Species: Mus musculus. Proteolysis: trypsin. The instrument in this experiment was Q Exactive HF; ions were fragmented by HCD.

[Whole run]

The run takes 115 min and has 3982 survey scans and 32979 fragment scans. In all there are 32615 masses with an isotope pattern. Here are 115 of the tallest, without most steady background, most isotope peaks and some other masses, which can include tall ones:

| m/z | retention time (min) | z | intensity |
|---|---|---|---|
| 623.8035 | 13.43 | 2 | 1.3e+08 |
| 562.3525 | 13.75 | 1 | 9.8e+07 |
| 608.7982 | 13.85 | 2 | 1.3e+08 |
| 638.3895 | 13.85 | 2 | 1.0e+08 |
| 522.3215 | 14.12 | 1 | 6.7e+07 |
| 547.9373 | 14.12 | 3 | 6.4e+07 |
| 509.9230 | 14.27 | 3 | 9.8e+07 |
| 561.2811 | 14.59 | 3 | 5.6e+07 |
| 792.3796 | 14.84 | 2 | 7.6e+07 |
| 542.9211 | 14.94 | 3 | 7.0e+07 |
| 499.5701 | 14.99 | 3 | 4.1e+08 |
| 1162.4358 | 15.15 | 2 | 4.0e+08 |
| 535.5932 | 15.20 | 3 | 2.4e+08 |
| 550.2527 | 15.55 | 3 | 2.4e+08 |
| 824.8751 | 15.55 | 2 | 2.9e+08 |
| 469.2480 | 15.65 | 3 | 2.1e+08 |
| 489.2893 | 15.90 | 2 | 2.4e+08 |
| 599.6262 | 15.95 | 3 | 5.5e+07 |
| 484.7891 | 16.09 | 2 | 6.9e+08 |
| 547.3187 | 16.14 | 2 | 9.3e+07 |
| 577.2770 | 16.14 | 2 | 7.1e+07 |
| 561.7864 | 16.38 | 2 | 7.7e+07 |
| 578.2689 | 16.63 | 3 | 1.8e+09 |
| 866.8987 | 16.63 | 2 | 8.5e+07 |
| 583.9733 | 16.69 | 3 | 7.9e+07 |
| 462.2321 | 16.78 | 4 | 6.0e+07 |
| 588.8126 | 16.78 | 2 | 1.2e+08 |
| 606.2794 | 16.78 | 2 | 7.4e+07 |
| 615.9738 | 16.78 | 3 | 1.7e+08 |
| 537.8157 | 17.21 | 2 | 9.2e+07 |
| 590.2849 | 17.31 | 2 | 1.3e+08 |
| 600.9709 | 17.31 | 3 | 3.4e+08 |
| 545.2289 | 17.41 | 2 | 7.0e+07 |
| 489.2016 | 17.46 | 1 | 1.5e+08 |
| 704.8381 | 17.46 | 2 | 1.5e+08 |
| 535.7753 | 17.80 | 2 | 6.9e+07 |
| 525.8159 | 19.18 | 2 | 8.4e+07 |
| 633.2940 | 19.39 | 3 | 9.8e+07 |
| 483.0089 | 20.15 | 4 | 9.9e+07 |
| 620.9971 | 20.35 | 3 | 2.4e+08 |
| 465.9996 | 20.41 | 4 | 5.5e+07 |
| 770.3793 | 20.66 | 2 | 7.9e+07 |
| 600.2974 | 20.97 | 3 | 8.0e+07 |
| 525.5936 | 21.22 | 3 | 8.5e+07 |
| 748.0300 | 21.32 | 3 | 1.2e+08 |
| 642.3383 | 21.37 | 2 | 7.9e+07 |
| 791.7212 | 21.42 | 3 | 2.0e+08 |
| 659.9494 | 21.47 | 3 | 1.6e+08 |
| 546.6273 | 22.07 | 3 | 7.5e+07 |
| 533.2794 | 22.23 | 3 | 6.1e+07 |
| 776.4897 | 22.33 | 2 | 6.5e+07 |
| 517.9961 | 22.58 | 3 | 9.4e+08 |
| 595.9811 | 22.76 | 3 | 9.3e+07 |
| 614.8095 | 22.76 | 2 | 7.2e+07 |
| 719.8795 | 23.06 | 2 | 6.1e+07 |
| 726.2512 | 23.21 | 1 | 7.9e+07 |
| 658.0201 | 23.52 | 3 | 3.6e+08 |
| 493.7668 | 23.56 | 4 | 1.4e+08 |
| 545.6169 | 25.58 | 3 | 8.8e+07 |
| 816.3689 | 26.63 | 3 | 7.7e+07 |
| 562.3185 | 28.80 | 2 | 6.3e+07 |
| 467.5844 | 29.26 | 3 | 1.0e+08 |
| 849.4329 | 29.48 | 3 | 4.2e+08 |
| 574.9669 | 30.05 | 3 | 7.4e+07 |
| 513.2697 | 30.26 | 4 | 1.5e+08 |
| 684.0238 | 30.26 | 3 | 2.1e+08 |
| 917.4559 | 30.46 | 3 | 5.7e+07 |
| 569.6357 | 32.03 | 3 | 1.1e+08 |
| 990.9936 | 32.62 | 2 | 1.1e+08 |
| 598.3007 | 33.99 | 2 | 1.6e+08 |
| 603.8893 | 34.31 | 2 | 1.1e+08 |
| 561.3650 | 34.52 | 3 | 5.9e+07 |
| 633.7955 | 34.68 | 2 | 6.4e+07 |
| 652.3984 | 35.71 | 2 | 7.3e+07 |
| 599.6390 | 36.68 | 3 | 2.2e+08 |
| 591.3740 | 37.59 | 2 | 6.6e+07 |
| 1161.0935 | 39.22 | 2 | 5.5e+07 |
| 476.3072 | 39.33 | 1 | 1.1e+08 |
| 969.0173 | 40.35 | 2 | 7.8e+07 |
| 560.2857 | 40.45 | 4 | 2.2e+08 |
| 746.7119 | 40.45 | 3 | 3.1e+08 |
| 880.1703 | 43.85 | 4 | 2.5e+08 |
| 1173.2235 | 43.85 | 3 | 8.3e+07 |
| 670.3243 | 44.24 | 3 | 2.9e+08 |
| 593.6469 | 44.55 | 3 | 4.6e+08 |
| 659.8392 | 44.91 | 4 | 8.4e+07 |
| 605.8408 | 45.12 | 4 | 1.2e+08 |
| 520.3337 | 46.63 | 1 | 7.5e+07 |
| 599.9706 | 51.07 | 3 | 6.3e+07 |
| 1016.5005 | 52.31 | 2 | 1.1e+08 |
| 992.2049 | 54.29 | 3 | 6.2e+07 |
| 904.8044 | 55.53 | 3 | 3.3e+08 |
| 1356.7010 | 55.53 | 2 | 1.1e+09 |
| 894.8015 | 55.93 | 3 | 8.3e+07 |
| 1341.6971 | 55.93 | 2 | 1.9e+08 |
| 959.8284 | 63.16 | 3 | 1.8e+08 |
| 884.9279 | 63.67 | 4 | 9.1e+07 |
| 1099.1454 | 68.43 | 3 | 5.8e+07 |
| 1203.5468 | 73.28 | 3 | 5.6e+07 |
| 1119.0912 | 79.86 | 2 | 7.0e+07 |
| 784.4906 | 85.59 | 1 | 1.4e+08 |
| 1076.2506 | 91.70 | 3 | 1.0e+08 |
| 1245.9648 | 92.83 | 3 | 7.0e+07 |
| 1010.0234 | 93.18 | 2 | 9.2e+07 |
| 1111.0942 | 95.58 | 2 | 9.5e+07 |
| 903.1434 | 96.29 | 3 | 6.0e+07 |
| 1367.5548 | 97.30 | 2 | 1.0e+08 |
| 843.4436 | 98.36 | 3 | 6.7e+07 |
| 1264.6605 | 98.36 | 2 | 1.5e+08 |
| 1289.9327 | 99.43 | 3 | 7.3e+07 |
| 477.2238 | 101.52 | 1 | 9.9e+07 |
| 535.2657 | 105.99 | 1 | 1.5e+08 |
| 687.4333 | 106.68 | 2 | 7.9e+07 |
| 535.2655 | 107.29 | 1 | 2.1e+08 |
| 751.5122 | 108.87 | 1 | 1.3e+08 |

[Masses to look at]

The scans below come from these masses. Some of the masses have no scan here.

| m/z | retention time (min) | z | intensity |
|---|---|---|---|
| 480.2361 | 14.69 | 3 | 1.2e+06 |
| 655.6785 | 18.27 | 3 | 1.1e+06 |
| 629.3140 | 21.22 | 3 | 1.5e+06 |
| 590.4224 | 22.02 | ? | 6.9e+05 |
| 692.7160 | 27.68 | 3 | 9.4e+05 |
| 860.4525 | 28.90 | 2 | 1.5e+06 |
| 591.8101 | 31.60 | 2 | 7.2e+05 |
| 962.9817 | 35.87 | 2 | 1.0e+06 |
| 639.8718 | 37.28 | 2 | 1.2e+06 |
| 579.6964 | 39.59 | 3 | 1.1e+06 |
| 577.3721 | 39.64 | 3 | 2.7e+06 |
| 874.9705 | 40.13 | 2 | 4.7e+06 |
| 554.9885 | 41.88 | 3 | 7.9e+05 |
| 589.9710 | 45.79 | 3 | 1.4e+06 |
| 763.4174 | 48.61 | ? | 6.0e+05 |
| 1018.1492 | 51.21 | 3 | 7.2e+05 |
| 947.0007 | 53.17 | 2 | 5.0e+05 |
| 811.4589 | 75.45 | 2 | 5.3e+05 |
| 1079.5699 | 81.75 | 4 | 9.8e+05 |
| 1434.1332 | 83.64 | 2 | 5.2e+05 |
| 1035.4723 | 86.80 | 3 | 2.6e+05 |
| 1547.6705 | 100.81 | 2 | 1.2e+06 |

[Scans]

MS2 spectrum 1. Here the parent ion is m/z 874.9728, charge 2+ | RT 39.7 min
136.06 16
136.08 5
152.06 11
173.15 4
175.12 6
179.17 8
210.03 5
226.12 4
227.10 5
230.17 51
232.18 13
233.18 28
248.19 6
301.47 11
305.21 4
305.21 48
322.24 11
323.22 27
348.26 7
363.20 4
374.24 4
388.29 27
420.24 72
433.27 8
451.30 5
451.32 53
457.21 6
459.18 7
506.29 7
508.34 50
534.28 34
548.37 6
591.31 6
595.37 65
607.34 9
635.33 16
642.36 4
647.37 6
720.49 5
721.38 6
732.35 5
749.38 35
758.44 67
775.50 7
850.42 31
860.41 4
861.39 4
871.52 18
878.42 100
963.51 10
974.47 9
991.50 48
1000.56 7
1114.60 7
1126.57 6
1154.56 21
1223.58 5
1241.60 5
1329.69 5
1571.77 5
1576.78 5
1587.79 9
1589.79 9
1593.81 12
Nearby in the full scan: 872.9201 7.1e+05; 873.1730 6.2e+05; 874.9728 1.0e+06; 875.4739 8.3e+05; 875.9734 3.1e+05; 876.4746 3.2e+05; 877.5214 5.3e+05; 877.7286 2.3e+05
Assigned peaks: {"451.32": "y_1 +K(tmtpro)", "508.34": "y_2 +G", "595.37": "y_3 +S", "758.44": "y_4 +Y", "871.52": "y_5 +I", "1000.56": "y_6 +E", "1114.60": "y_7 +N", "1329.69": "y_9 +NT", "420.24": "b_1 +(tmtpro)-D", "534.28": "b_2 +N", "635.33": "b_3 +T", "749.38": "b_4 +N", "878.42": "b_5 +E", "991.50": "b_6 +I", "1154.56": "b_7 +Y", "1241.60": "b_8 +S", "732.35": "b_4-NH3", "860.41": "b_5-H2O", "861.39": "b_5-NH3", "974.47": "b_6-NH3", "1223.58": "b_8-H2O", "506.29": "a_2", "607.34": "a_3", "721.38": "a_4", "850.42": "a_5", "963.51": "a_6", "1126.57": "a_7", "459.18": "internal-NTNE", "136.08": "Y immonium", "305.21": "intact tag"}
What it could be:
1) (tmtpro)-DNTNEIYSGK(tmtpro), confident

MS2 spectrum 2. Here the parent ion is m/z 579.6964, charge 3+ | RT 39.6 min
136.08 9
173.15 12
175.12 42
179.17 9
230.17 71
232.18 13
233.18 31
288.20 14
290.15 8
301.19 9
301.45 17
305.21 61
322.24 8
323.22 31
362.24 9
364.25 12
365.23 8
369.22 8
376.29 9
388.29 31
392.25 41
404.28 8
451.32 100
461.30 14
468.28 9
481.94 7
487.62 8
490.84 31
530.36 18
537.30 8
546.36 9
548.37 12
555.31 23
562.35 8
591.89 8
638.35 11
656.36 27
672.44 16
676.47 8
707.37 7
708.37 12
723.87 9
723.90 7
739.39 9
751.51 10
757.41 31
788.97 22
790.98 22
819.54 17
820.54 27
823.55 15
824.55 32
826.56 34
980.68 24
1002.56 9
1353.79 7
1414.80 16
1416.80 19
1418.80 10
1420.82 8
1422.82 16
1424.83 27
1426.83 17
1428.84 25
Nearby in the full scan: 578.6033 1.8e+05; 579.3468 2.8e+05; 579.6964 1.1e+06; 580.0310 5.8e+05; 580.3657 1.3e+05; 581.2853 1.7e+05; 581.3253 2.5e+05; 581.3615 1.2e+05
Assigned peaks: {"451.32": "y_1 +K(tmtpro)", "980.68": "y_3 +PK(tmtpro)", "490.84": "y_3^2", "591.89": "y_5^2 +TT", "392.25": "b_1 +(tmtpro)-S", "555.31": "b_2 +Y", "656.36": "b_3 +T", "757.41": "b_4 +T", "537.30": "b_2-H2O", "638.35": "b_3-H2O", "739.39": "b_4-H2O", "364.25": "a_1", "136.08": "Y immonium", "305.21": "intact tag"}
What it could be:
1) (tmtpro)-SYTTPK(tmtpro)K(tmtpro), fairly confident

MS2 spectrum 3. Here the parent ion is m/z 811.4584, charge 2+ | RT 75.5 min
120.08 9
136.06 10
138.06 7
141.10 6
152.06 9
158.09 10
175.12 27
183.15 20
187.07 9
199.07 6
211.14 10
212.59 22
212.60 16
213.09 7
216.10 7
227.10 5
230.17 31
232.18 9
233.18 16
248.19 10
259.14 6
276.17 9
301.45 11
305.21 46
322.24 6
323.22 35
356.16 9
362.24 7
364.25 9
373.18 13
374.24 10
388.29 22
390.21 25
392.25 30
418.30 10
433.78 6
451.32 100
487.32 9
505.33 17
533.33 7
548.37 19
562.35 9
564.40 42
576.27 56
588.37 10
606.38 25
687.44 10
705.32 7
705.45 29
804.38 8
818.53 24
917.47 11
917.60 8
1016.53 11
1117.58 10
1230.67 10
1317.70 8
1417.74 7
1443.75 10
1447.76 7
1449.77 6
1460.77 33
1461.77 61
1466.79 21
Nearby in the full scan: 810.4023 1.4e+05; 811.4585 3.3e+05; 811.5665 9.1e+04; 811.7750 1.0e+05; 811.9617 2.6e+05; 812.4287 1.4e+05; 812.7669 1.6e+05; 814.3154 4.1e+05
Assigned peaks: {"175.12": "y_1 +R", "276.17": "y_2 +T", "390.21": "y_3 +N", "576.27": "y_5 +GE", "705.32": "y_6 +E", "917.47": "y_8 +VL", "1016.53": "y_9 +V", "1117.58": "y_10 +T", "1230.67": "y_11 +I", "392.25": "b_1 +(tmtpro)-S", "505.33": "b_2 +I", "606.38": "b_3 +T", "705.45": "b_4 +V", "917.60": "b_6 +VL", "158.09": "y_1-NH3", "259.14": "y_2-NH3", "373.18": "y_3-NH3", "487.32": "b_2-H2O", "588.37": "b_3-H2O", "687.44": "b_4-H2O", "364.25": "a_1", "305.21": "intact tag"}
What it could be:
1) (tmtpro)-SITVVLEGENTR, leaning
2) (tmtpro)-SITVLVEGENTR, doubtful

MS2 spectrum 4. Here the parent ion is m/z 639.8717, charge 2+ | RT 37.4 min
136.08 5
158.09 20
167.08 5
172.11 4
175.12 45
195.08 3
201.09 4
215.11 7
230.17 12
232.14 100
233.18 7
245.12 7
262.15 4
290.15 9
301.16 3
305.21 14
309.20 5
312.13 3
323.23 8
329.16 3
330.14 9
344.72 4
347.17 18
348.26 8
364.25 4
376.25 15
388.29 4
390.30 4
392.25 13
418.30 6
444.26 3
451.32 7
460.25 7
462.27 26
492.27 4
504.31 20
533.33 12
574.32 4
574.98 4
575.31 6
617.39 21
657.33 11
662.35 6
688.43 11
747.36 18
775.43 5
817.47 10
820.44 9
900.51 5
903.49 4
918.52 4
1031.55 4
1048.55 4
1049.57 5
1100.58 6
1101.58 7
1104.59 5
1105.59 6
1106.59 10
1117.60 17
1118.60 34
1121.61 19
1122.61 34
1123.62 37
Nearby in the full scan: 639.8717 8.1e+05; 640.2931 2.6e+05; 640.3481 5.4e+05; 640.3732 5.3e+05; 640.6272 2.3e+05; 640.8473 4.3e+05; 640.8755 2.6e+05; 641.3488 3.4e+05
Assigned peaks: {"175.12": "y_1 +R", "262.15": "y_2 +S", "462.27": "y_4 +TV", "662.35": "y_6 +AE", "775.43": "y_7 +L", "903.49": "y_8 +Q", "376.25": "b_1 +(tmtpro)-A", "504.31": "b_2 +Q", "617.39": "b_3 +L", "688.43": "b_4 +A", "817.47": "b_5 +E", "918.52": "b_6 +T", "158.09": "y_1-NH3", "245.12": "y_2-NH3", "444.26": "y_4-H2O", "900.51": "b_6-H2O", "348.26": "a_1", "305.21": "intact tag"}
What it could be:
1) (tmtpro)-AQLAETVSR, confident

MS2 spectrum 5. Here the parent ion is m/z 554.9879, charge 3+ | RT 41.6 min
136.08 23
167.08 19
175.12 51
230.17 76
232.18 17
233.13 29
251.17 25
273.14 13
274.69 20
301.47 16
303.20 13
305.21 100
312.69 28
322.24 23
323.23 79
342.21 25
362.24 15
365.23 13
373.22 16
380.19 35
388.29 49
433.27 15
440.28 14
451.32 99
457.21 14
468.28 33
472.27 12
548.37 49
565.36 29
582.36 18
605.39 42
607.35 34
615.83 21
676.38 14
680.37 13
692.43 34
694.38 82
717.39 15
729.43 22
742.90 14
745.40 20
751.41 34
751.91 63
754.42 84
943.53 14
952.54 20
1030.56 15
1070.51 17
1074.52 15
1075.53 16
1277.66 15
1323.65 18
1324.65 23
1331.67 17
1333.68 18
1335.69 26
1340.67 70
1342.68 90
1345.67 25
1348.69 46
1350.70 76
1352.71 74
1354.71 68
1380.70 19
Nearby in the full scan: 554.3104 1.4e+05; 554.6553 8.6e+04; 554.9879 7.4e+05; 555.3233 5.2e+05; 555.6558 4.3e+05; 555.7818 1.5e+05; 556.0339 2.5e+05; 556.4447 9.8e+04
Assigned peaks: {"451.32": "y_1 +K(tmtpro)", "548.37": "y_2 +P", "274.69": "y_2^2", "605.39": "y_3 +G", "303.20": "y_3^2", "692.43": "y_4 +S", "952.54": "y_6 +PY", "468.28": "b_1 +(tmtpro)-Y", "312.69": "b_2^2 +R", "607.35": "b_2-NH3", "694.38": "b_3-NH3", "440.28": "a_1", "136.08": "Y immonium", "305.21": "intact tag"}
What it could be:
1) (tmtpro)-YRSPYSGPK(tmtpro), confident

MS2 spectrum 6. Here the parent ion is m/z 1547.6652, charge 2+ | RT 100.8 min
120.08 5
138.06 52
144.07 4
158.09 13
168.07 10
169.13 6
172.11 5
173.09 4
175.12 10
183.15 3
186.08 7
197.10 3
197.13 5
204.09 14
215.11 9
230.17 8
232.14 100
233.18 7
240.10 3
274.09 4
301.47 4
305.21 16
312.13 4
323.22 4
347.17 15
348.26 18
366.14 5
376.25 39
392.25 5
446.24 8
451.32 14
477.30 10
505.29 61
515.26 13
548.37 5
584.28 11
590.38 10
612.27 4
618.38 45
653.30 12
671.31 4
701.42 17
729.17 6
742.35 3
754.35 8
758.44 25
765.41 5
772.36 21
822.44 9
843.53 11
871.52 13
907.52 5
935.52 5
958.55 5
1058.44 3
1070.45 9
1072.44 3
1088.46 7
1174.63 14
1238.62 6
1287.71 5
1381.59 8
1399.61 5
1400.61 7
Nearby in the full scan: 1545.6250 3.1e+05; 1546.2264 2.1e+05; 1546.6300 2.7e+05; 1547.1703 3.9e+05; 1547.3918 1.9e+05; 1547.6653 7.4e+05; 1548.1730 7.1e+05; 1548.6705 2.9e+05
Assigned peaks: {"175.12": "y_1 +R", "232.14": "y_2 +G", "347.17": "y_3 +D", "446.24": "y_4 +V", "376.25": "b_1 +(tmtpro)-A", "505.29": "b_2 +E", "618.38": "b_3 +L", "765.41": "b_4 +M(ox)", "822.44": "b_5 +G", "935.52": "b_6 +I", "1238.62": "b_9 +STD", "158.09": "y_1-NH3", "215.11": "y_2-NH3", "515.26": "y_5-H3PO4", "701.42": "b_4-CH4SO", "758.44": "b_5-CH4SO", "871.52": "b_6-CH4SO", "958.55": "b_7-CH4SO", "1174.63": "b_9-CH4SO", "1287.71": "b_10-CH4SO", "348.26": "a_1", "477.30": "a_2", "590.38": "a_3", "907.52": "a_6", "169.13": "internal-PV-CO", "197.13": "internal-PV", "120.08": "F immonium", "305.21": "intact tag"}
What it could be:
1) (tmtpro)-AELM(ox)GISTDIFPVDNS(ph)DTSSS(ph)VDGR at M+1, doubtful
2) (tmtpro)-AELM(ox)GISTDIFPVDNSDTSS(ph)S(ph)VDGR at M+1, doubtful
3) (tmtpro)-AELM(ox)GISTDIFPVDNSDTS(ph)SS(ph)VDGR at M+1, doubtful
4) (tmtpro)-AELM(ox)GISTDIFPVDNSDT(ph)SSS(ph)VDGR at M+1, doubtful

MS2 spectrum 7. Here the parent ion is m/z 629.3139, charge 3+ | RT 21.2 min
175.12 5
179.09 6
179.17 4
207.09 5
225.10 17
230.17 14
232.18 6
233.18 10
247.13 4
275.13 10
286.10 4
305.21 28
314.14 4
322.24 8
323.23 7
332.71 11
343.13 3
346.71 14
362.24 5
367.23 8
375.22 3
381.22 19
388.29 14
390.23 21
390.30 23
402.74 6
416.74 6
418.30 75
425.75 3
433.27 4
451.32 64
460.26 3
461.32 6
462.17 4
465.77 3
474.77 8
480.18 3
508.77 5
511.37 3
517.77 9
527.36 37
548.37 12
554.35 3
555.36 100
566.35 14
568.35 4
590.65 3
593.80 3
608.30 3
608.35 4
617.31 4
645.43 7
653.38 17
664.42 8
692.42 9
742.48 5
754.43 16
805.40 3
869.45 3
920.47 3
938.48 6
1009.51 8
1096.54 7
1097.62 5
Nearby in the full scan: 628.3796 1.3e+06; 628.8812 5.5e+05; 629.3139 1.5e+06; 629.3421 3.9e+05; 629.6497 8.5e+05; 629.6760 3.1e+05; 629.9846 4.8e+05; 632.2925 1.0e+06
Assigned peaks: {"451.32": "y_1 +K(tmtpro)", "566.35": "y_2 +D", "653.38": "y_3 +S", "754.43": "y_4 +T", "869.45": "y_5 +D", "418.30": "b_1 +(tmtpro)-L", "555.36": "b_2 +H", "692.42": "b_3 +H", "346.71": "b_3^2", "390.23": "b_4^2 +S", "425.75": "b_5^2 +A", "938.48": "y_6-H3PO4", "1009.51": "y_7-H3PO4", "1096.54": "y_8-H3PO4", "617.31": "y_9-H3PO4^2", "381.22": "b_4-H2O^2", "416.74": "b_5-H2O^2", "460.26": "b_6-H3PO4^2", "517.77": "b_7-H3PO4^2", "390.30": "a_1", "527.36": "a_2", "664.42": "a_3", "207.09": "internal-HS-H2O", "225.10": "internal-HS", "247.13": "internal-HH-CO", "275.13": "internal-HH", "305.21": "intact tag"}
What it could be:
1) (tmtpro)-LHHSAS(ph)DTSDK(tmtpro), fairly confident
2) (tmtpro)-LHHS(ph)ASDTSDK(tmtpro), doubtful

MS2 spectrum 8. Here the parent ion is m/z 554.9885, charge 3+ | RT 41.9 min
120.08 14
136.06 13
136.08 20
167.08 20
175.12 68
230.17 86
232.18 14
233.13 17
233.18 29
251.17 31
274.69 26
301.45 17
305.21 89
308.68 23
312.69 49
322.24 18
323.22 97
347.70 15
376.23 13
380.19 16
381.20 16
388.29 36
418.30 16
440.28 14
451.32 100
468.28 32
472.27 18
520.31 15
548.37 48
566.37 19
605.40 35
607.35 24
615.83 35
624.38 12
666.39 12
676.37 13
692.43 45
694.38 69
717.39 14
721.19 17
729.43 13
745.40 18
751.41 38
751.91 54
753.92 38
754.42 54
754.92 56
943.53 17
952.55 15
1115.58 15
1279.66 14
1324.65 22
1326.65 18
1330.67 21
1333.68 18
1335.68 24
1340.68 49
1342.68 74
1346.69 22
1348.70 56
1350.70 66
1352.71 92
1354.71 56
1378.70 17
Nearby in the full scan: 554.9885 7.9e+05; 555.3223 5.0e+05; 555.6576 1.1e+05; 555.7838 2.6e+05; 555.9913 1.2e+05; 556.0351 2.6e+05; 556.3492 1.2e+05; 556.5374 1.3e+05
Same precursor as scan 5 and at about the same time. The peaks in common include that scan's b_1, b_2^2, y_1, y_2, y_2^2, y_3, y_4 and y_6.
Assigned peaks: {"451.32": "y_1 +K(tmtpro)", "548.37": "y_2 +P", "274.69": "y_2^2", "605.40": "y_3 +G", "692.43": "y_4 +S", "952.55": "y_6 +PY", "468.28": "b_1 +(tmtpro)-Y", "624.38": "b_2 +R", "312.69": "b_2^2", "1115.58": "b_7", "607.35": "b_2-NH3", "694.38": "b_3-NH3", "347.70": "b_3-NH3^2", "440.28": "a_1", "136.08": "Y immonium", "305.21": "intact tag"}
What it could be:
1) (tmtpro)-YRSPYSGPK(tmtpro), confident

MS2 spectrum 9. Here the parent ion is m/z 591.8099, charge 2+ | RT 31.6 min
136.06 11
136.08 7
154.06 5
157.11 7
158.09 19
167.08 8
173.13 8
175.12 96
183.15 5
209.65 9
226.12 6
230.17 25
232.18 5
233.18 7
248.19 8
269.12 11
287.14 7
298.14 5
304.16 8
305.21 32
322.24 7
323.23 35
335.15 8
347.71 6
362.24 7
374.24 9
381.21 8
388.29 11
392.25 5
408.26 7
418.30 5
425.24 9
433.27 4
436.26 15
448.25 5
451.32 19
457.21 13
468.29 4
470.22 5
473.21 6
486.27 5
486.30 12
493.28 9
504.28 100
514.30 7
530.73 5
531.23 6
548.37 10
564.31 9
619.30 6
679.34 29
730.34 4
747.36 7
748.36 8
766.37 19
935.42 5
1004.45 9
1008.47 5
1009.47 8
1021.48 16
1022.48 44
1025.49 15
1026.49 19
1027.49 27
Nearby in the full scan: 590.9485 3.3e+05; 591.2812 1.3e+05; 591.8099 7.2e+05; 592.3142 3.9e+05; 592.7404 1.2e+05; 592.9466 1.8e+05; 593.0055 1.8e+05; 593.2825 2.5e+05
Assigned peaks: {"175.12": "y_1 +R", "304.16": "y_2 +E", "504.28": "y_4 +SL", "619.30": "y_5 +N(deam)", "747.36": "y_7 +GA", "436.26": "b_1 +(tmtpro)-M", "493.28": "b_2 +G", "564.31": "b_3 +A", "679.34": "b_4 +N(deam)", "766.37": "b_5 +S", "157.11": "y_1-H2O", "158.09": "y_1-NH3", "287.14": "y_2-NH3", "486.27": "y_4-H2O", "730.34": "y_7-NH3", "748.36": "b_5-H2O", "408.26": "a_1", "305.21": "intact tag"}
What it could be:
1) (tmtpro)-MGAN(deam)SLER, confident

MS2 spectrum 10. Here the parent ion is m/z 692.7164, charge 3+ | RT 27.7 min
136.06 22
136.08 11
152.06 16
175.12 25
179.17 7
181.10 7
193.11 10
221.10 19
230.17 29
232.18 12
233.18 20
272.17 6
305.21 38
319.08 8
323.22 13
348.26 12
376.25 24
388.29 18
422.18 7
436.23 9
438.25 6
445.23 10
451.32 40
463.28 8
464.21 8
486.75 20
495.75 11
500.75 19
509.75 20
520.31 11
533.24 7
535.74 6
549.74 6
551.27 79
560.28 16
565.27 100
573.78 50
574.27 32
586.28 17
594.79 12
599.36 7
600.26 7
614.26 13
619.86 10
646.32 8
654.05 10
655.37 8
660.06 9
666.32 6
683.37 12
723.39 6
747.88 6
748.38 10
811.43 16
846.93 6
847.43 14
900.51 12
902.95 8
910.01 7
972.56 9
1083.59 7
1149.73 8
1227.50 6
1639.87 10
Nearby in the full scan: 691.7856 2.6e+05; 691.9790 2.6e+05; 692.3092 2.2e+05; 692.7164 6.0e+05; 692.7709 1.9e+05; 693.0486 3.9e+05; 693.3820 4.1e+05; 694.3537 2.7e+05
Assigned peaks: {"451.32": "y_1 +K(tmtpro)", "376.25": "b_1 +(tmtpro)-A", "463.28": "b_2 +S", "520.31": "b_3 +G", "683.37": "b_4 +Y", "811.43": "b_5 +Q", "348.26": "a_1", "655.37": "a_4", "660.06": "precursor-H3PO4^3", "136.08": "Y immonium", "305.21": "intact tag"}
What it could be:
1) (tmtpro)-ASGYQSS(ph)QK(tmtpro)K(tmtpro), tentative
2) (tmtpro)-ASGYQS(ph)SQK(tmtpro)K(tmtpro), tentative

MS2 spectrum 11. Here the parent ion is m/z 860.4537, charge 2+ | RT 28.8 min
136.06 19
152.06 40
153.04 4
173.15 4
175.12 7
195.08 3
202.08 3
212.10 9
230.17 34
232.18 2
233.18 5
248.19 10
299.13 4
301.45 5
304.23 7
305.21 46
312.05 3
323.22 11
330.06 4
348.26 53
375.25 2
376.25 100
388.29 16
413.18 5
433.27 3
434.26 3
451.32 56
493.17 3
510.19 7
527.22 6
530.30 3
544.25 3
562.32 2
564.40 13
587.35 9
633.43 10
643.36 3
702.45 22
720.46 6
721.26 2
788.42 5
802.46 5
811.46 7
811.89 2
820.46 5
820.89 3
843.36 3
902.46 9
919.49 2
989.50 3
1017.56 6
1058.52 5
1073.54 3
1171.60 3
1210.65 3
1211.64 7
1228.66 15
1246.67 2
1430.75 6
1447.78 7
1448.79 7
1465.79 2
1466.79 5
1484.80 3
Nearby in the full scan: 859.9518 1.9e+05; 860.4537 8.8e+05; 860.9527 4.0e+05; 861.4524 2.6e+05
Assigned peaks: {"451.32": "y_1 +K(tmtpro)", "564.40": "y_2 +I", "376.25": "b_1 +(tmtpro)-A", "587.35": "b_3 +PN", "788.42": "b_5 +SN", "902.46": "b_6 +N", "989.50": "b_7 +S", "633.43": "y_3-H3PO4", "720.46": "y_4-H3PO4", "1246.67": "y_9-H3PO4", "1058.52": "b_8-H3PO4", "1171.60": "b_9-H3PO4", "348.26": "a_1", "811.46": "precursor-H3PO4^2", "202.08": "internal-NS", "212.10": "internal-PN", "299.13": "internal-PNS", "413.18": "internal-PNSN", "527.22": "internal-PNSNN", "305.21": "intact tag"}
What it could be:
1) (tmtpro)-APNSNNSS(ph)IK(tmtpro), fairly confident

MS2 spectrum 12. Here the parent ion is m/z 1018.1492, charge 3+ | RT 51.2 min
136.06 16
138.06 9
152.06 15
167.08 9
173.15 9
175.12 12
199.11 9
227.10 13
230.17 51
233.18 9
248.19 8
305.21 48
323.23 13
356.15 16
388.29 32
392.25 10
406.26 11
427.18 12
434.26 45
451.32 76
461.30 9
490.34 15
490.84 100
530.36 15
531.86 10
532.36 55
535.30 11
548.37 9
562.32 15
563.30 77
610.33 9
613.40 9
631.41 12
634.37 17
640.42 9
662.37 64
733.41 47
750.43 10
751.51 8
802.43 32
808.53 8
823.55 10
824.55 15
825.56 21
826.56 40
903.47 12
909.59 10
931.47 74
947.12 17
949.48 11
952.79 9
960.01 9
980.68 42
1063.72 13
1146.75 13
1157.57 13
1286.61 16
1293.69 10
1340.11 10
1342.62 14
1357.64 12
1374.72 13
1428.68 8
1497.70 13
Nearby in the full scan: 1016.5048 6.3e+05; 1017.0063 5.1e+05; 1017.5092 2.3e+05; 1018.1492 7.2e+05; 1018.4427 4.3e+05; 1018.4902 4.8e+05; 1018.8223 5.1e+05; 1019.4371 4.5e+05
Assigned peaks: {"451.32": "y_1 +K(tmtpro)", "980.68": "y_3 +PK(tmtpro)", "490.84": "y_3^2", "434.26": "b_1 +(tmtpro)-E", "563.30": "b_2 +E", "662.37": "b_3 +V", "733.41": "b_4 +A", "1063.72": "y_4-H3PO4", "532.36": "y_4-H3PO4^2", "631.41": "y_6-H3PO4^2", "750.43": "y_8-H3PO4^2", "802.43": "b_5-H3PO4", "931.47": "b_6-H3PO4", "1157.57": "b_8-H3PO4", "1286.61": "b_9-H3PO4", "1357.64": "b_10-H3PO4", "1428.68": "b_11-H3PO4", "406.26": "a_1", "535.30": "a_2", "634.37": "a_3", "199.11": "internal-PT", "227.10": "internal-EP", "356.15": "internal-EPE", "427.18": "internal-PEEA", "530.36": "internal-PK(tmtpro)", "305.21": "intact tag"}
What it could be:
1) (tmtpro)-EEVAS(ph)EPEEAAS(ph)PTT(ph)PK(tmtpro)K(tmtpro), fairly confident

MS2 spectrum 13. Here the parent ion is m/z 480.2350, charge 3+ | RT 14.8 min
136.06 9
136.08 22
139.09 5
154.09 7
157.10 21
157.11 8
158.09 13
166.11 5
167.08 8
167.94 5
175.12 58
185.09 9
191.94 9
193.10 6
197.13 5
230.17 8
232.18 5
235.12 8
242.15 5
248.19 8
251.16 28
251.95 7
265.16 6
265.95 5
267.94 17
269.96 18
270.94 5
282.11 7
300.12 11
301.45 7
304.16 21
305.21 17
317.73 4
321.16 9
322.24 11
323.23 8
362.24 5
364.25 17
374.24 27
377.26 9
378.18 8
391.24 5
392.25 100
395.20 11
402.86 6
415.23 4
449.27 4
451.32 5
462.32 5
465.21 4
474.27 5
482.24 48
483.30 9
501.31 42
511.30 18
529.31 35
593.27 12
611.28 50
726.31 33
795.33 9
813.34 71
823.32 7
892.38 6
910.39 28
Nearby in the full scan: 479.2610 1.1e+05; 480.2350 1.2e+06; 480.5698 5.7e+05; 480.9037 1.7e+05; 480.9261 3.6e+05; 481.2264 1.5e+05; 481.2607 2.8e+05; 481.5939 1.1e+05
Assigned peaks: {"175.12": "y_1 +R", "395.20": "y_3 +GY", "482.24": "y_4 +S", "611.28": "y_5 +E", "726.31": "y_6 +D", "813.34": "y_7 +S", "910.39": "y_8 +P", "392.25": "b_1 +(tmtpro)-S", "529.31": "b_2 +H", "265.16": "b_2^2", "157.11": "y_1-H2O", "158.09": "y_1-NH3", "321.16": "y_2-NH3", "378.18": "y_3-NH3", "465.21": "y_4-NH3", "593.27": "y_5-H2O", "795.33": "y_7-H2O", "892.38": "y_8-H2O", "511.30": "b_2-H2O", "364.25": "a_1", "501.31": "a_2", "157.10": "internal-PS-CO", "167.08": "internal-PS-H2O", "185.09": "internal-PS", "235.12": "internal-HP", "282.11": "internal-PSD-H2O", "300.12": "internal-PSD", "136.08": "Y immonium", "305.21": "intact tag"}
What it could be:
1) (tmtpro)-SHPSDESGYR, confident

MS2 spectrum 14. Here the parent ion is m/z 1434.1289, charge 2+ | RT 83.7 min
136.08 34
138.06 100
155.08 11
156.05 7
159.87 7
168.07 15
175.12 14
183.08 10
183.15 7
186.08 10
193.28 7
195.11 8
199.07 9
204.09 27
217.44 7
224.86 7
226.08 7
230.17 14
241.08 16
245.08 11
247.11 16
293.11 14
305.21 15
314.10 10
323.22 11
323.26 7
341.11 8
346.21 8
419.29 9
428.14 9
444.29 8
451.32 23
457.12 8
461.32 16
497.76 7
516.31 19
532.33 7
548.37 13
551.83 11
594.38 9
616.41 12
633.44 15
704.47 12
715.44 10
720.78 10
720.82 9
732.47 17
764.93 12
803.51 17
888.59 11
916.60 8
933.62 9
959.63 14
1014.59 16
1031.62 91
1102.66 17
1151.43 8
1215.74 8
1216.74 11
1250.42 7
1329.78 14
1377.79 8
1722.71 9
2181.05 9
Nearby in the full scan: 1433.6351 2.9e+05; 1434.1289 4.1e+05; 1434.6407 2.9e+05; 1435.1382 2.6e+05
Assigned peaks: {"461.32": "b_1 +(tmtpro)-R", "732.47": "b_4 +SLA", "803.51": "b_5 +A", "916.60": "b_6 +L", "1031.62": "b_7 +D", "1102.66": "b_8 +A", "1215.74": "b_9 +L", "1329.78": "b_10 +N", "715.44": "b_4-NH3", "1014.59": "b_7-NH3", "633.44": "a_3", "704.47": "a_4", "888.59": "a_6", "136.08": "Y immonium", "305.21": "intact tag", "1216.74": "b_9 M+1"}
What it could be:
1) (tmtpro)-RSLAALDALNT(ph)DDENDEEEYEA, tentative
2) (tmtpro)-RSLAALDALNTDDENDEEEY(ph)EA, tentative

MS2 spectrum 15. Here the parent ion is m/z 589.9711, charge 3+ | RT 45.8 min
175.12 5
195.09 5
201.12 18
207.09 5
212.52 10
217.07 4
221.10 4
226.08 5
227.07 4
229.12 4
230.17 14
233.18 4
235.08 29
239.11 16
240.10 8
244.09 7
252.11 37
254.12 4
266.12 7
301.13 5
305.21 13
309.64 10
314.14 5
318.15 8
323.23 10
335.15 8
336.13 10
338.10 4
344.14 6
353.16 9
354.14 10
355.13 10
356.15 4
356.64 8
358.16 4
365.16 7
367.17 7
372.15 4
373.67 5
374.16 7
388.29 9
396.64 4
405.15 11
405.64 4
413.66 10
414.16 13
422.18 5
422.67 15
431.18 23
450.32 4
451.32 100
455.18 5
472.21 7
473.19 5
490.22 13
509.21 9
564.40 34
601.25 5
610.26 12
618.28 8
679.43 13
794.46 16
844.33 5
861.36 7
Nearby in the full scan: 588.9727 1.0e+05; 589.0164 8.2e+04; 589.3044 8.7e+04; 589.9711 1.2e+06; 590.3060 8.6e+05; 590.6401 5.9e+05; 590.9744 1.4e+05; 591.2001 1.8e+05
Assigned peaks: {"451.32": "y_1 +K(tmtpro)", "564.40": "y_2 +L", "679.43": "y_3 +D", "794.46": "y_4 +D", "252.11": "b_2 +NH", "353.16": "b_3 +T", "490.22": "b_4 +H", "618.28": "b_5 +Q", "309.64": "b_5^2", "373.67": "b_6^2 +Q", "861.36": "b_7 +D", "431.18": "b_7^2", "235.08": "b_2-NH3", "335.15": "b_3-H2O", "336.13": "b_3-NH3", "472.21": "b_4-H2O", "473.19": "b_4-NH3", "601.25": "b_5-NH3", "301.13": "b_5-NH3^2", "365.16": "b_6-NH3^2", "844.33": "b_7-NH3", "422.18": "b_7-H2O^2", "422.67": "b_7-NH3^2", "201.12": "internal-DI-CO", "221.10": "internal-HT-H2O", "229.12": "internal-DI", "239.11": "internal-HT", "244.09": "internal-QD", "266.12": "internal-HQ", "344.14": "internal-DID", "367.17": "internal-THQ", "372.15": "internal-QQD", "509.21": "internal-HQQD", "305.21": "intact tag"}
What it could be:
1) NHTHQQDIDDLK(tmtpro), confident

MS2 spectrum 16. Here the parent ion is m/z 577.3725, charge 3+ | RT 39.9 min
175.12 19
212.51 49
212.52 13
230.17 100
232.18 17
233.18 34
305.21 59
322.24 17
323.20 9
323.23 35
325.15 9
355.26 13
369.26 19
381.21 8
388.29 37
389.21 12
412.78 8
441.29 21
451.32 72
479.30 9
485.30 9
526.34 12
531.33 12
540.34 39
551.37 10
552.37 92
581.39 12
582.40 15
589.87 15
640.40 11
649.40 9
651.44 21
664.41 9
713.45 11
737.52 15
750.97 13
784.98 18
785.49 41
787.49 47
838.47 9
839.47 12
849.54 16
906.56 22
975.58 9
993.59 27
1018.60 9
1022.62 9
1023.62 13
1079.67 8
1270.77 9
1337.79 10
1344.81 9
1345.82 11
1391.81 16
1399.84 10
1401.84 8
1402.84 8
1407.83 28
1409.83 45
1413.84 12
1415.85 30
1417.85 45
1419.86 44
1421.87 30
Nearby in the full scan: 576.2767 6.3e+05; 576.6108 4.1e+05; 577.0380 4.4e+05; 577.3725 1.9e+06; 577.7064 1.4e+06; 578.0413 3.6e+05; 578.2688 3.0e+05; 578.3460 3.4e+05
Assigned peaks: {"451.32": "y_1 +K(tmtpro)", "552.37": "y_2 +T", "651.44": "y_3 +V", "849.54": "y_5 +PT", "906.56": "y_6 +G", "993.59": "y_7 +S", "737.52": "b_1 +(tmtpro)-K(tmtpro)", "369.26": "b_1^2", "412.78": "b_2^2 +S", "441.29": "b_3^2 +G", "1079.67": "b_5 +PT", "540.34": "b_5^2", "589.87": "b_6^2 +V", "640.40": "b_7^2 +T", "975.58": "y_7-H2O", "531.33": "b_5-H2O^2", "305.21": "intact tag"}
What it could be:
1) (tmtpro)-K(tmtpro)SGPTVTK(tmtpro), confident

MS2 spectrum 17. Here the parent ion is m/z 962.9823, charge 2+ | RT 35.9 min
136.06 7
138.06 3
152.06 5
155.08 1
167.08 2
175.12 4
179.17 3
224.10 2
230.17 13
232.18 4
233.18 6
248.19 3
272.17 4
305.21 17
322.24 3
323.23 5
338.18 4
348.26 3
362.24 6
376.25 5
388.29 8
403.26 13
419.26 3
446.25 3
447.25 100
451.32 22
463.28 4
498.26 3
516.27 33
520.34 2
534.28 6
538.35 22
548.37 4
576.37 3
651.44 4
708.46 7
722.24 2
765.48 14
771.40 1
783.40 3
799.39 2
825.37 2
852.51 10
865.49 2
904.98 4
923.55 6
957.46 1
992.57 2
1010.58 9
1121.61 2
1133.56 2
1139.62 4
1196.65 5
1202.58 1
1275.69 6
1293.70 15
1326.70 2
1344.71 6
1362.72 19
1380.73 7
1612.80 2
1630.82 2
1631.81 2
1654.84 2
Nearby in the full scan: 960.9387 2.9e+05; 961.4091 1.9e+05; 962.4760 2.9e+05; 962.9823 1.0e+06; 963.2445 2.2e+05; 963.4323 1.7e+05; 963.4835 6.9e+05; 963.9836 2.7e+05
Assigned peaks: {"451.32": "y_1 +K(tmtpro)", "538.35": "y_2 +S", "651.44": "y_3 +L", "708.46": "y_4 +G", "765.48": "y_5 +G", "852.51": "y_6 +S", "923.55": "y_7 +A", "1010.58": "y_8 +S", "1139.62": "y_9 +E", "1196.65": "y_10 +G", "1293.70": "y_11 +P", "520.34": "y_2-H2O", "992.57": "y_8-H2O", "1121.61": "y_9-H2O", "1275.69": "y_11-H2O", "1362.72": "y_12-H3PO4", "305.21": "intact tag"}
What it could be:
1) (tmtpro)-C(cam)S(ph)PGESASGGLSK(tmtpro), fairly confident

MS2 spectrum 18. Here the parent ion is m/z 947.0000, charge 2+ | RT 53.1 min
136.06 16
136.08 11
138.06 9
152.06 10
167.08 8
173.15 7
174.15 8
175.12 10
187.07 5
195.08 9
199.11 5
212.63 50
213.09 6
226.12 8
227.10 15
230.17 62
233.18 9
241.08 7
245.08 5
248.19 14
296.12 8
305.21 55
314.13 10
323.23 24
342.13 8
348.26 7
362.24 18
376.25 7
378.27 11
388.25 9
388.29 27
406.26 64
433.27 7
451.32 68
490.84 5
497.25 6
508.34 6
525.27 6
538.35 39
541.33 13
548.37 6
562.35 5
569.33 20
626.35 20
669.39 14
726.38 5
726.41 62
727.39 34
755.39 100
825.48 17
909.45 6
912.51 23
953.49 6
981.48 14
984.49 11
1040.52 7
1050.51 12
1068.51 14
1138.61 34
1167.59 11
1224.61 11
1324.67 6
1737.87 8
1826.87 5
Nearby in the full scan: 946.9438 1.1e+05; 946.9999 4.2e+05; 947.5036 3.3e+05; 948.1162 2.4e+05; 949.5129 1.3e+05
Assigned peaks: {"451.32": "y_1 +K(tmtpro)", "538.35": "y_2 +S", "669.39": "y_3 +M", "726.41": "y_4 +G", "825.48": "y_5 +V", "912.51": "y_6 +S", "1138.61": "y_8 +PE", "1324.67": "y_10 +GE", "406.26": "b_1 +(tmtpro)-T", "569.33": "b_2 +Y", "626.35": "b_3 +G", "755.39": "b_4 +E", "981.48": "b_6 +PE", "1068.51": "b_7 +S", "1167.59": "b_8 +V", "1224.61": "b_9 +G", "1050.51": "b_7-H2O", "378.27": "a_1", "541.33": "a_2", "727.39": "a_4", "953.49": "a_6", "1040.52": "a_7", "187.07": "internal-GE", "199.11": "internal-EP-CO", "227.10": "internal-EP", "296.12": "internal-PES-H2O", "314.13": "internal-PES", "136.08": "Y immonium", "305.21": "intact tag"}
What it could be:
1) (tmtpro)-TYGEPESVGMSK(tmtpro), confident

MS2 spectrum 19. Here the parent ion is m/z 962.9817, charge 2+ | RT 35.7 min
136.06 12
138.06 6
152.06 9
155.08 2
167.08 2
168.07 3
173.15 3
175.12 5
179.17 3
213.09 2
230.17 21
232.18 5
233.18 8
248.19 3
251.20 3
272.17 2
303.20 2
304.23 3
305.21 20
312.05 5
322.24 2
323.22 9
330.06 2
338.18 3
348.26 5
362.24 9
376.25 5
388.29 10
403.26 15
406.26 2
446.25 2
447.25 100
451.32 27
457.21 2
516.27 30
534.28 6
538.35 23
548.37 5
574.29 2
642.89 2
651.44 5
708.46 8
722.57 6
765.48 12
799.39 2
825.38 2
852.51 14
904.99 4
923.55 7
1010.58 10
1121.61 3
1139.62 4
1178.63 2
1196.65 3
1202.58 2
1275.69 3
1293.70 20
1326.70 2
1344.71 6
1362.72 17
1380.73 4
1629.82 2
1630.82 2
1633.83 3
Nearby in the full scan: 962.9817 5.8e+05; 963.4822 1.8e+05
Same precursor as scan 17 and at about the same time. Shared peaks include scan 17's y_4, y_5, y_6, y_7, y_8, y_9, y_10 and y_11.
Assigned peaks: {"451.32": "y_1 +K(tmtpro)", "538.35": "y_2 +S", "651.44": "y_3 +L", "708.46": "y_4 +G", "765.48": "y_5 +G", "852.51": "y_6 +S", "923.55": "y_7 +A", "1010.58": "y_8 +S", "1139.62": "y_9 +E", "1196.65": "y_10 +G", "1293.70": "y_11 +P", "1121.61": "y_9-H2O", "1178.63": "y_10-H2O", "1275.69": "y_11-H2O", "1362.72": "y_12-H3PO4", "305.21": "intact tag"}
What it could be:
1) (tmtpro)-C(cam)S(ph)PGESASGGLSK(tmtpro), fairly confident

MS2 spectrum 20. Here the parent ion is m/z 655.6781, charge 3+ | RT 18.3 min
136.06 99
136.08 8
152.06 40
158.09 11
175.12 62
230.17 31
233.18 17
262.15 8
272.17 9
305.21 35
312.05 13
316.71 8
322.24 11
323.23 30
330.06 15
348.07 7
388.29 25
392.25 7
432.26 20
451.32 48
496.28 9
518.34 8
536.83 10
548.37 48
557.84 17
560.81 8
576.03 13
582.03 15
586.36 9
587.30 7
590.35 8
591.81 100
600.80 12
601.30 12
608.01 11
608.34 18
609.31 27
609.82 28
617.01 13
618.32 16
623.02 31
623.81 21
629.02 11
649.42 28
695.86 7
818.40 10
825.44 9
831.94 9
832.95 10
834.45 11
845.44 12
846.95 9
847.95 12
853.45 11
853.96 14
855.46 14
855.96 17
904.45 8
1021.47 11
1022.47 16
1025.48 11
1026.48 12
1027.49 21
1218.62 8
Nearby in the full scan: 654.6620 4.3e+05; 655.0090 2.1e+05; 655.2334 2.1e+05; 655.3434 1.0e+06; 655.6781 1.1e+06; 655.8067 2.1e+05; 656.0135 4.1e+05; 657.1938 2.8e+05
Assigned peaks: {"451.32": "y_1 +K(tmtpro)", "548.37": "y_2 +P", "518.34": "b_2 +(tmtpro)-GR", "496.28": "b_6^2", "560.81": "b_7^2 +E", "618.32": "b_8^2 +D", "609.31": "b_8-H2O^2", "305.21": "intact tag", "609.82": "b_8-H2O^2 M+1"}
What it could be:
1) (tmtpro)-GRRTSEEDT(ph)PK(tmtpro) at M+1, leaning

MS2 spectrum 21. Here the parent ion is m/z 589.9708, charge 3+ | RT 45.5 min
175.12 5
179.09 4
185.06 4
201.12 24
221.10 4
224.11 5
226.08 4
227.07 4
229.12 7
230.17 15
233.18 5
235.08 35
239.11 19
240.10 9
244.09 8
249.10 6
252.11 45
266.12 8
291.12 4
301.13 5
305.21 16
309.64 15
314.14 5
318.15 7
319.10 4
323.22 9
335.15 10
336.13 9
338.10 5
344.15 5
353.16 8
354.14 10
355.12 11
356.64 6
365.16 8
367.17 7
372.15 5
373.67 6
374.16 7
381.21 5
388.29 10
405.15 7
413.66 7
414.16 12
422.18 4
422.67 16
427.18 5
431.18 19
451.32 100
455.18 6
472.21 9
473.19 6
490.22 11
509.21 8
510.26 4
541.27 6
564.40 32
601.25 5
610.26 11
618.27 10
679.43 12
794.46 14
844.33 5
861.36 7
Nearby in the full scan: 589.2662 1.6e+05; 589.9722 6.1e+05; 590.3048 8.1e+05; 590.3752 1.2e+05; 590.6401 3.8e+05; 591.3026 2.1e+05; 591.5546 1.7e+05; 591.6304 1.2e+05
The same precursor as scan 15 and at about the same time. Shared peaks include scan 15's b_5^2, b_6^2, b_7, b_7^2, y_1, y_2, y_3 and y_4.
Assigned peaks: {"451.32": "y_1 +K(tmtpro)", "564.40": "y_2 +L", "679.43": "y_3 +D", "794.46": "y_4 +D", "252.11": "b_2 +NH", "353.16": "b_3 +T", "490.22": "b_4 +H", "618.27": "b_5 +Q", "309.64": "b_5^2", "373.67": "b_6^2 +Q", "861.36": "b_7 +D", "431.18": "b_7^2", "235.08": "b_2-NH3", "335.15": "b_3-H2O", "336.13": "b_3-NH3", "472.21": "b_4-H2O", "473.19": "b_4-NH3", "601.25": "b_5-NH3", "301.13": "b_5-NH3^2", "365.16": "b_6-NH3^2", "844.33": "b_7-NH3", "422.18": "b_7-H2O^2", "422.67": "b_7-NH3^2", "224.11": "a_2", "201.12": "internal-DI-CO", "221.10": "internal-HT-H2O", "229.12": "internal-DI", "239.11": "internal-HT", "244.09": "internal-QD", "266.12": "internal-HQ", "344.15": "internal-DID", "367.17": "internal-THQ", "372.15": "internal-QQD", "509.21": "internal-HQQD", "305.21": "intact tag"}
What it could be:
1) NHTHQQDIDDLK(tmtpro), confident

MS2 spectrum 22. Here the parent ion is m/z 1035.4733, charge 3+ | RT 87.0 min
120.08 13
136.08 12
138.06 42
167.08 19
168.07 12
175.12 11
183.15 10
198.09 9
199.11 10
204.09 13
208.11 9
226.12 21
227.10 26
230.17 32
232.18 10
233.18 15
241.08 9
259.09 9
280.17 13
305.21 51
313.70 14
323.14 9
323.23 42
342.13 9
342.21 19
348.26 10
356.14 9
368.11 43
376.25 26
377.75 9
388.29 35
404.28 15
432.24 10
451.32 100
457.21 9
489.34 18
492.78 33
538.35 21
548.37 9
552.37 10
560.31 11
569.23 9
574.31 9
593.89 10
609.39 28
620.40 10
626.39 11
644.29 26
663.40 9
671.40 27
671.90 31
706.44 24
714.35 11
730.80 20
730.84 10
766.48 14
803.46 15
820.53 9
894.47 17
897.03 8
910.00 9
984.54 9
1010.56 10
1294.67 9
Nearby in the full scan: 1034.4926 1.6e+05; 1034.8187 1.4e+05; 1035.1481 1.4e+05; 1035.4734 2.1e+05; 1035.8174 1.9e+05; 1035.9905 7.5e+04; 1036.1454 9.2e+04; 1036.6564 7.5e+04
Assigned peaks: {"451.32": "y_1 +K(tmtpro)", "552.37": "y_2 +T", "609.39": "y_3 +G", "706.44": "y_4 +P", "376.25": "b_1 +(tmtpro)-A", "489.34": "b_2 +L", "626.39": "b_3 +H", "313.70": "b_3^2", "342.21": "b_4^2 +G", "984.54": "b_7 +VSD", "492.78": "b_7^2", "574.31": "b_8^2 +Y", "1294.67": "b_9 +F", "348.26": "a_1", "120.08": "F immonium", "136.08": "Y immonium", "305.21": "intact tag"}
What it could be:
1) (tmtpro)-ALHGVSDYFPEC(cam)AESS(ph)PS(ph)PGTK(tmtpro), tentative
2) (tmtpro)-ALHGVSDYFPEC(cam)AES(ph)SPS(ph)PGTK(tmtpro), doubtful
3) (tmtpro)-ALHGVSDYFPEC(cam)AES(ph)S(ph)PSPGTK(tmtpro), doubtful

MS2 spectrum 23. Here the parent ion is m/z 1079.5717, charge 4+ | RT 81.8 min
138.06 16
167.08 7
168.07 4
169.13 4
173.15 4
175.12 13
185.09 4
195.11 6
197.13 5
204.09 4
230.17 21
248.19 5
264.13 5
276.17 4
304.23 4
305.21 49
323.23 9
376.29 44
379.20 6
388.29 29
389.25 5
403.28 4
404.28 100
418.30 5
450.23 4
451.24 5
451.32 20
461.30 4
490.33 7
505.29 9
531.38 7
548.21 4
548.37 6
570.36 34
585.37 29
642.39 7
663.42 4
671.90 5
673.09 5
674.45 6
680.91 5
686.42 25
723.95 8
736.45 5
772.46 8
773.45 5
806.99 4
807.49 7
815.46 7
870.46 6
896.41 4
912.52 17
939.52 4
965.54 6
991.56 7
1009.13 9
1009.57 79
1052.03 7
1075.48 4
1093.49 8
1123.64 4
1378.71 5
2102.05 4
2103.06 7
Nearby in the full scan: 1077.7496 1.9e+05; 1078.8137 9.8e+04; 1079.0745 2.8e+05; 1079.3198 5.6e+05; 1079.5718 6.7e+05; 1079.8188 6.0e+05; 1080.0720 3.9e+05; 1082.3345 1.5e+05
Assigned peaks: {"175.12": "y_1 +R", "276.17": "y_2 +T", "389.25": "y_3 +L", "585.37": "y_5 +PV", "686.42": "y_6 +T", "815.46": "y_7 +E", "912.52": "y_8 +P", "1009.57": "y_9 +P", "505.29": "y_9^2", "404.28": "b_1 +(tmtpro)-V", "991.56": "y_9-H2O", "2102.05": "y_21-H3PO4", "570.36": "b_3-H3PO4", "671.90": "b_7-H3PO4^2", "376.29": "a_1", "167.08": "internal-PS-H2O", "169.13": "internal-PV-CO", "185.09": "internal-PS", "195.11": "internal-PP", "197.13": "internal-PV", "379.20": "internal-PPPS", "490.33": "internal-GK(tmtpro)", "674.45": "internal-AIGK(tmtpro)", "773.45": "internal-PK(tmtpro)QD", "305.21": "intact tag", "2103.06": "y_21-H3PO4 M+1"}
What it could be:
1) (tmtpro)-VPS(ph)PK(tmtpro)QDAIGK(tmtpro)PPPSSTSAGNQS(ph)PPETPVLTR at M+2, tentative
2) (tmtpro)-VPS(ph)PK(tmtpro)QDAIGK(tmtpro)PPPSSTS(ph)AGNQSPPETPVLTR at M+2, doubtful
3) (tmtpro)-VPS(ph)PK(tmtpro)QDAIGK(tmtpro)PPPSS(ph)TSAGNQSPPETPVLTR at M+2, doubtful
4) (tmtpro)-VPS(ph)PK(tmtpro)QDAIGK(tmtpro)PPPS(ph)STSAGNQSPPETPVLTR at M+2, doubtful

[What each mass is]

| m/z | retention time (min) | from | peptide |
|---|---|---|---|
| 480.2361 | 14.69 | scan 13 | (tmtpro)-SHPSDESGYR |
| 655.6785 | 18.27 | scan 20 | (tmtpro)-GRRTSEEDT(ph)PK(tmtpro) at M+1 (uncertain) |
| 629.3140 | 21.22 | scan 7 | (tmtpro)-LHHSAS(ph)DTSDK(tmtpro) (site uncertain) |
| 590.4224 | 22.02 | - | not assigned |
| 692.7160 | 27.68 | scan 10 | (tmtpro)-ASGYQSS(ph)QK(tmtpro)K(tmtpro) (site uncertain) |
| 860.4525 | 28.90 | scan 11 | (tmtpro)-APNSNNSS(ph)IK(tmtpro) |
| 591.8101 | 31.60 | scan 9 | (tmtpro)-MGAN(deam)SLER |
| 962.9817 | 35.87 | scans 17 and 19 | (tmtpro)-C(cam)S(ph)PGESASGGLSK(tmtpro) |
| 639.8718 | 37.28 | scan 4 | (tmtpro)-AQLAETVSR |
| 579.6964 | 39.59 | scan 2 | (tmtpro)-SYTTPK(tmtpro)K(tmtpro) |
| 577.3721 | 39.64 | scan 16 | (tmtpro)-K(tmtpro)SGPTVTK(tmtpro) |
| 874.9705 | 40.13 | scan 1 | (tmtpro)-DNTNEIYSGK(tmtpro) |
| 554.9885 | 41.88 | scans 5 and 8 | (tmtpro)-YRSPYSGPK(tmtpro) |
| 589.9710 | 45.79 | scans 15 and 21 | NHTHQQDIDDLK(tmtpro) |
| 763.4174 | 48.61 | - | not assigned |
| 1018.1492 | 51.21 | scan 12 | (tmtpro)-EEVAS(ph)EPEEAAS(ph)PTT(ph)PK(tmtpro)K(tmtpro) |
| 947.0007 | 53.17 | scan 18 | (tmtpro)-TYGEPESVGMSK(tmtpro) |
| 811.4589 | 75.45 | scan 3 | (tmtpro)-SITVVLEGENTR (uncertain) |
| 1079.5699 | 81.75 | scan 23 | (tmtpro)-VPS(ph)PK(tmtpro)QDAIGK(tmtpro)PPPSSTSAGNQS(ph)PPETPVLTR at M+2 (only a guess) |
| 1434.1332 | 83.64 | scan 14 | (tmtpro)-RSLAALDALNT(ph)DDENDEEEYEA (site uncertain) |
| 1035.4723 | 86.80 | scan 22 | (tmtpro)-ALHGVSDYFPEC(cam)AESS(ph)PS(ph)PGTK(tmtpro) (site uncertain) |
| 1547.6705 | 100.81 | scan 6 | (tmtpro)-AELM(ox)GISTDIFPVDNS(ph)DTSSS(ph)VDGR at M+1 (only a guess) |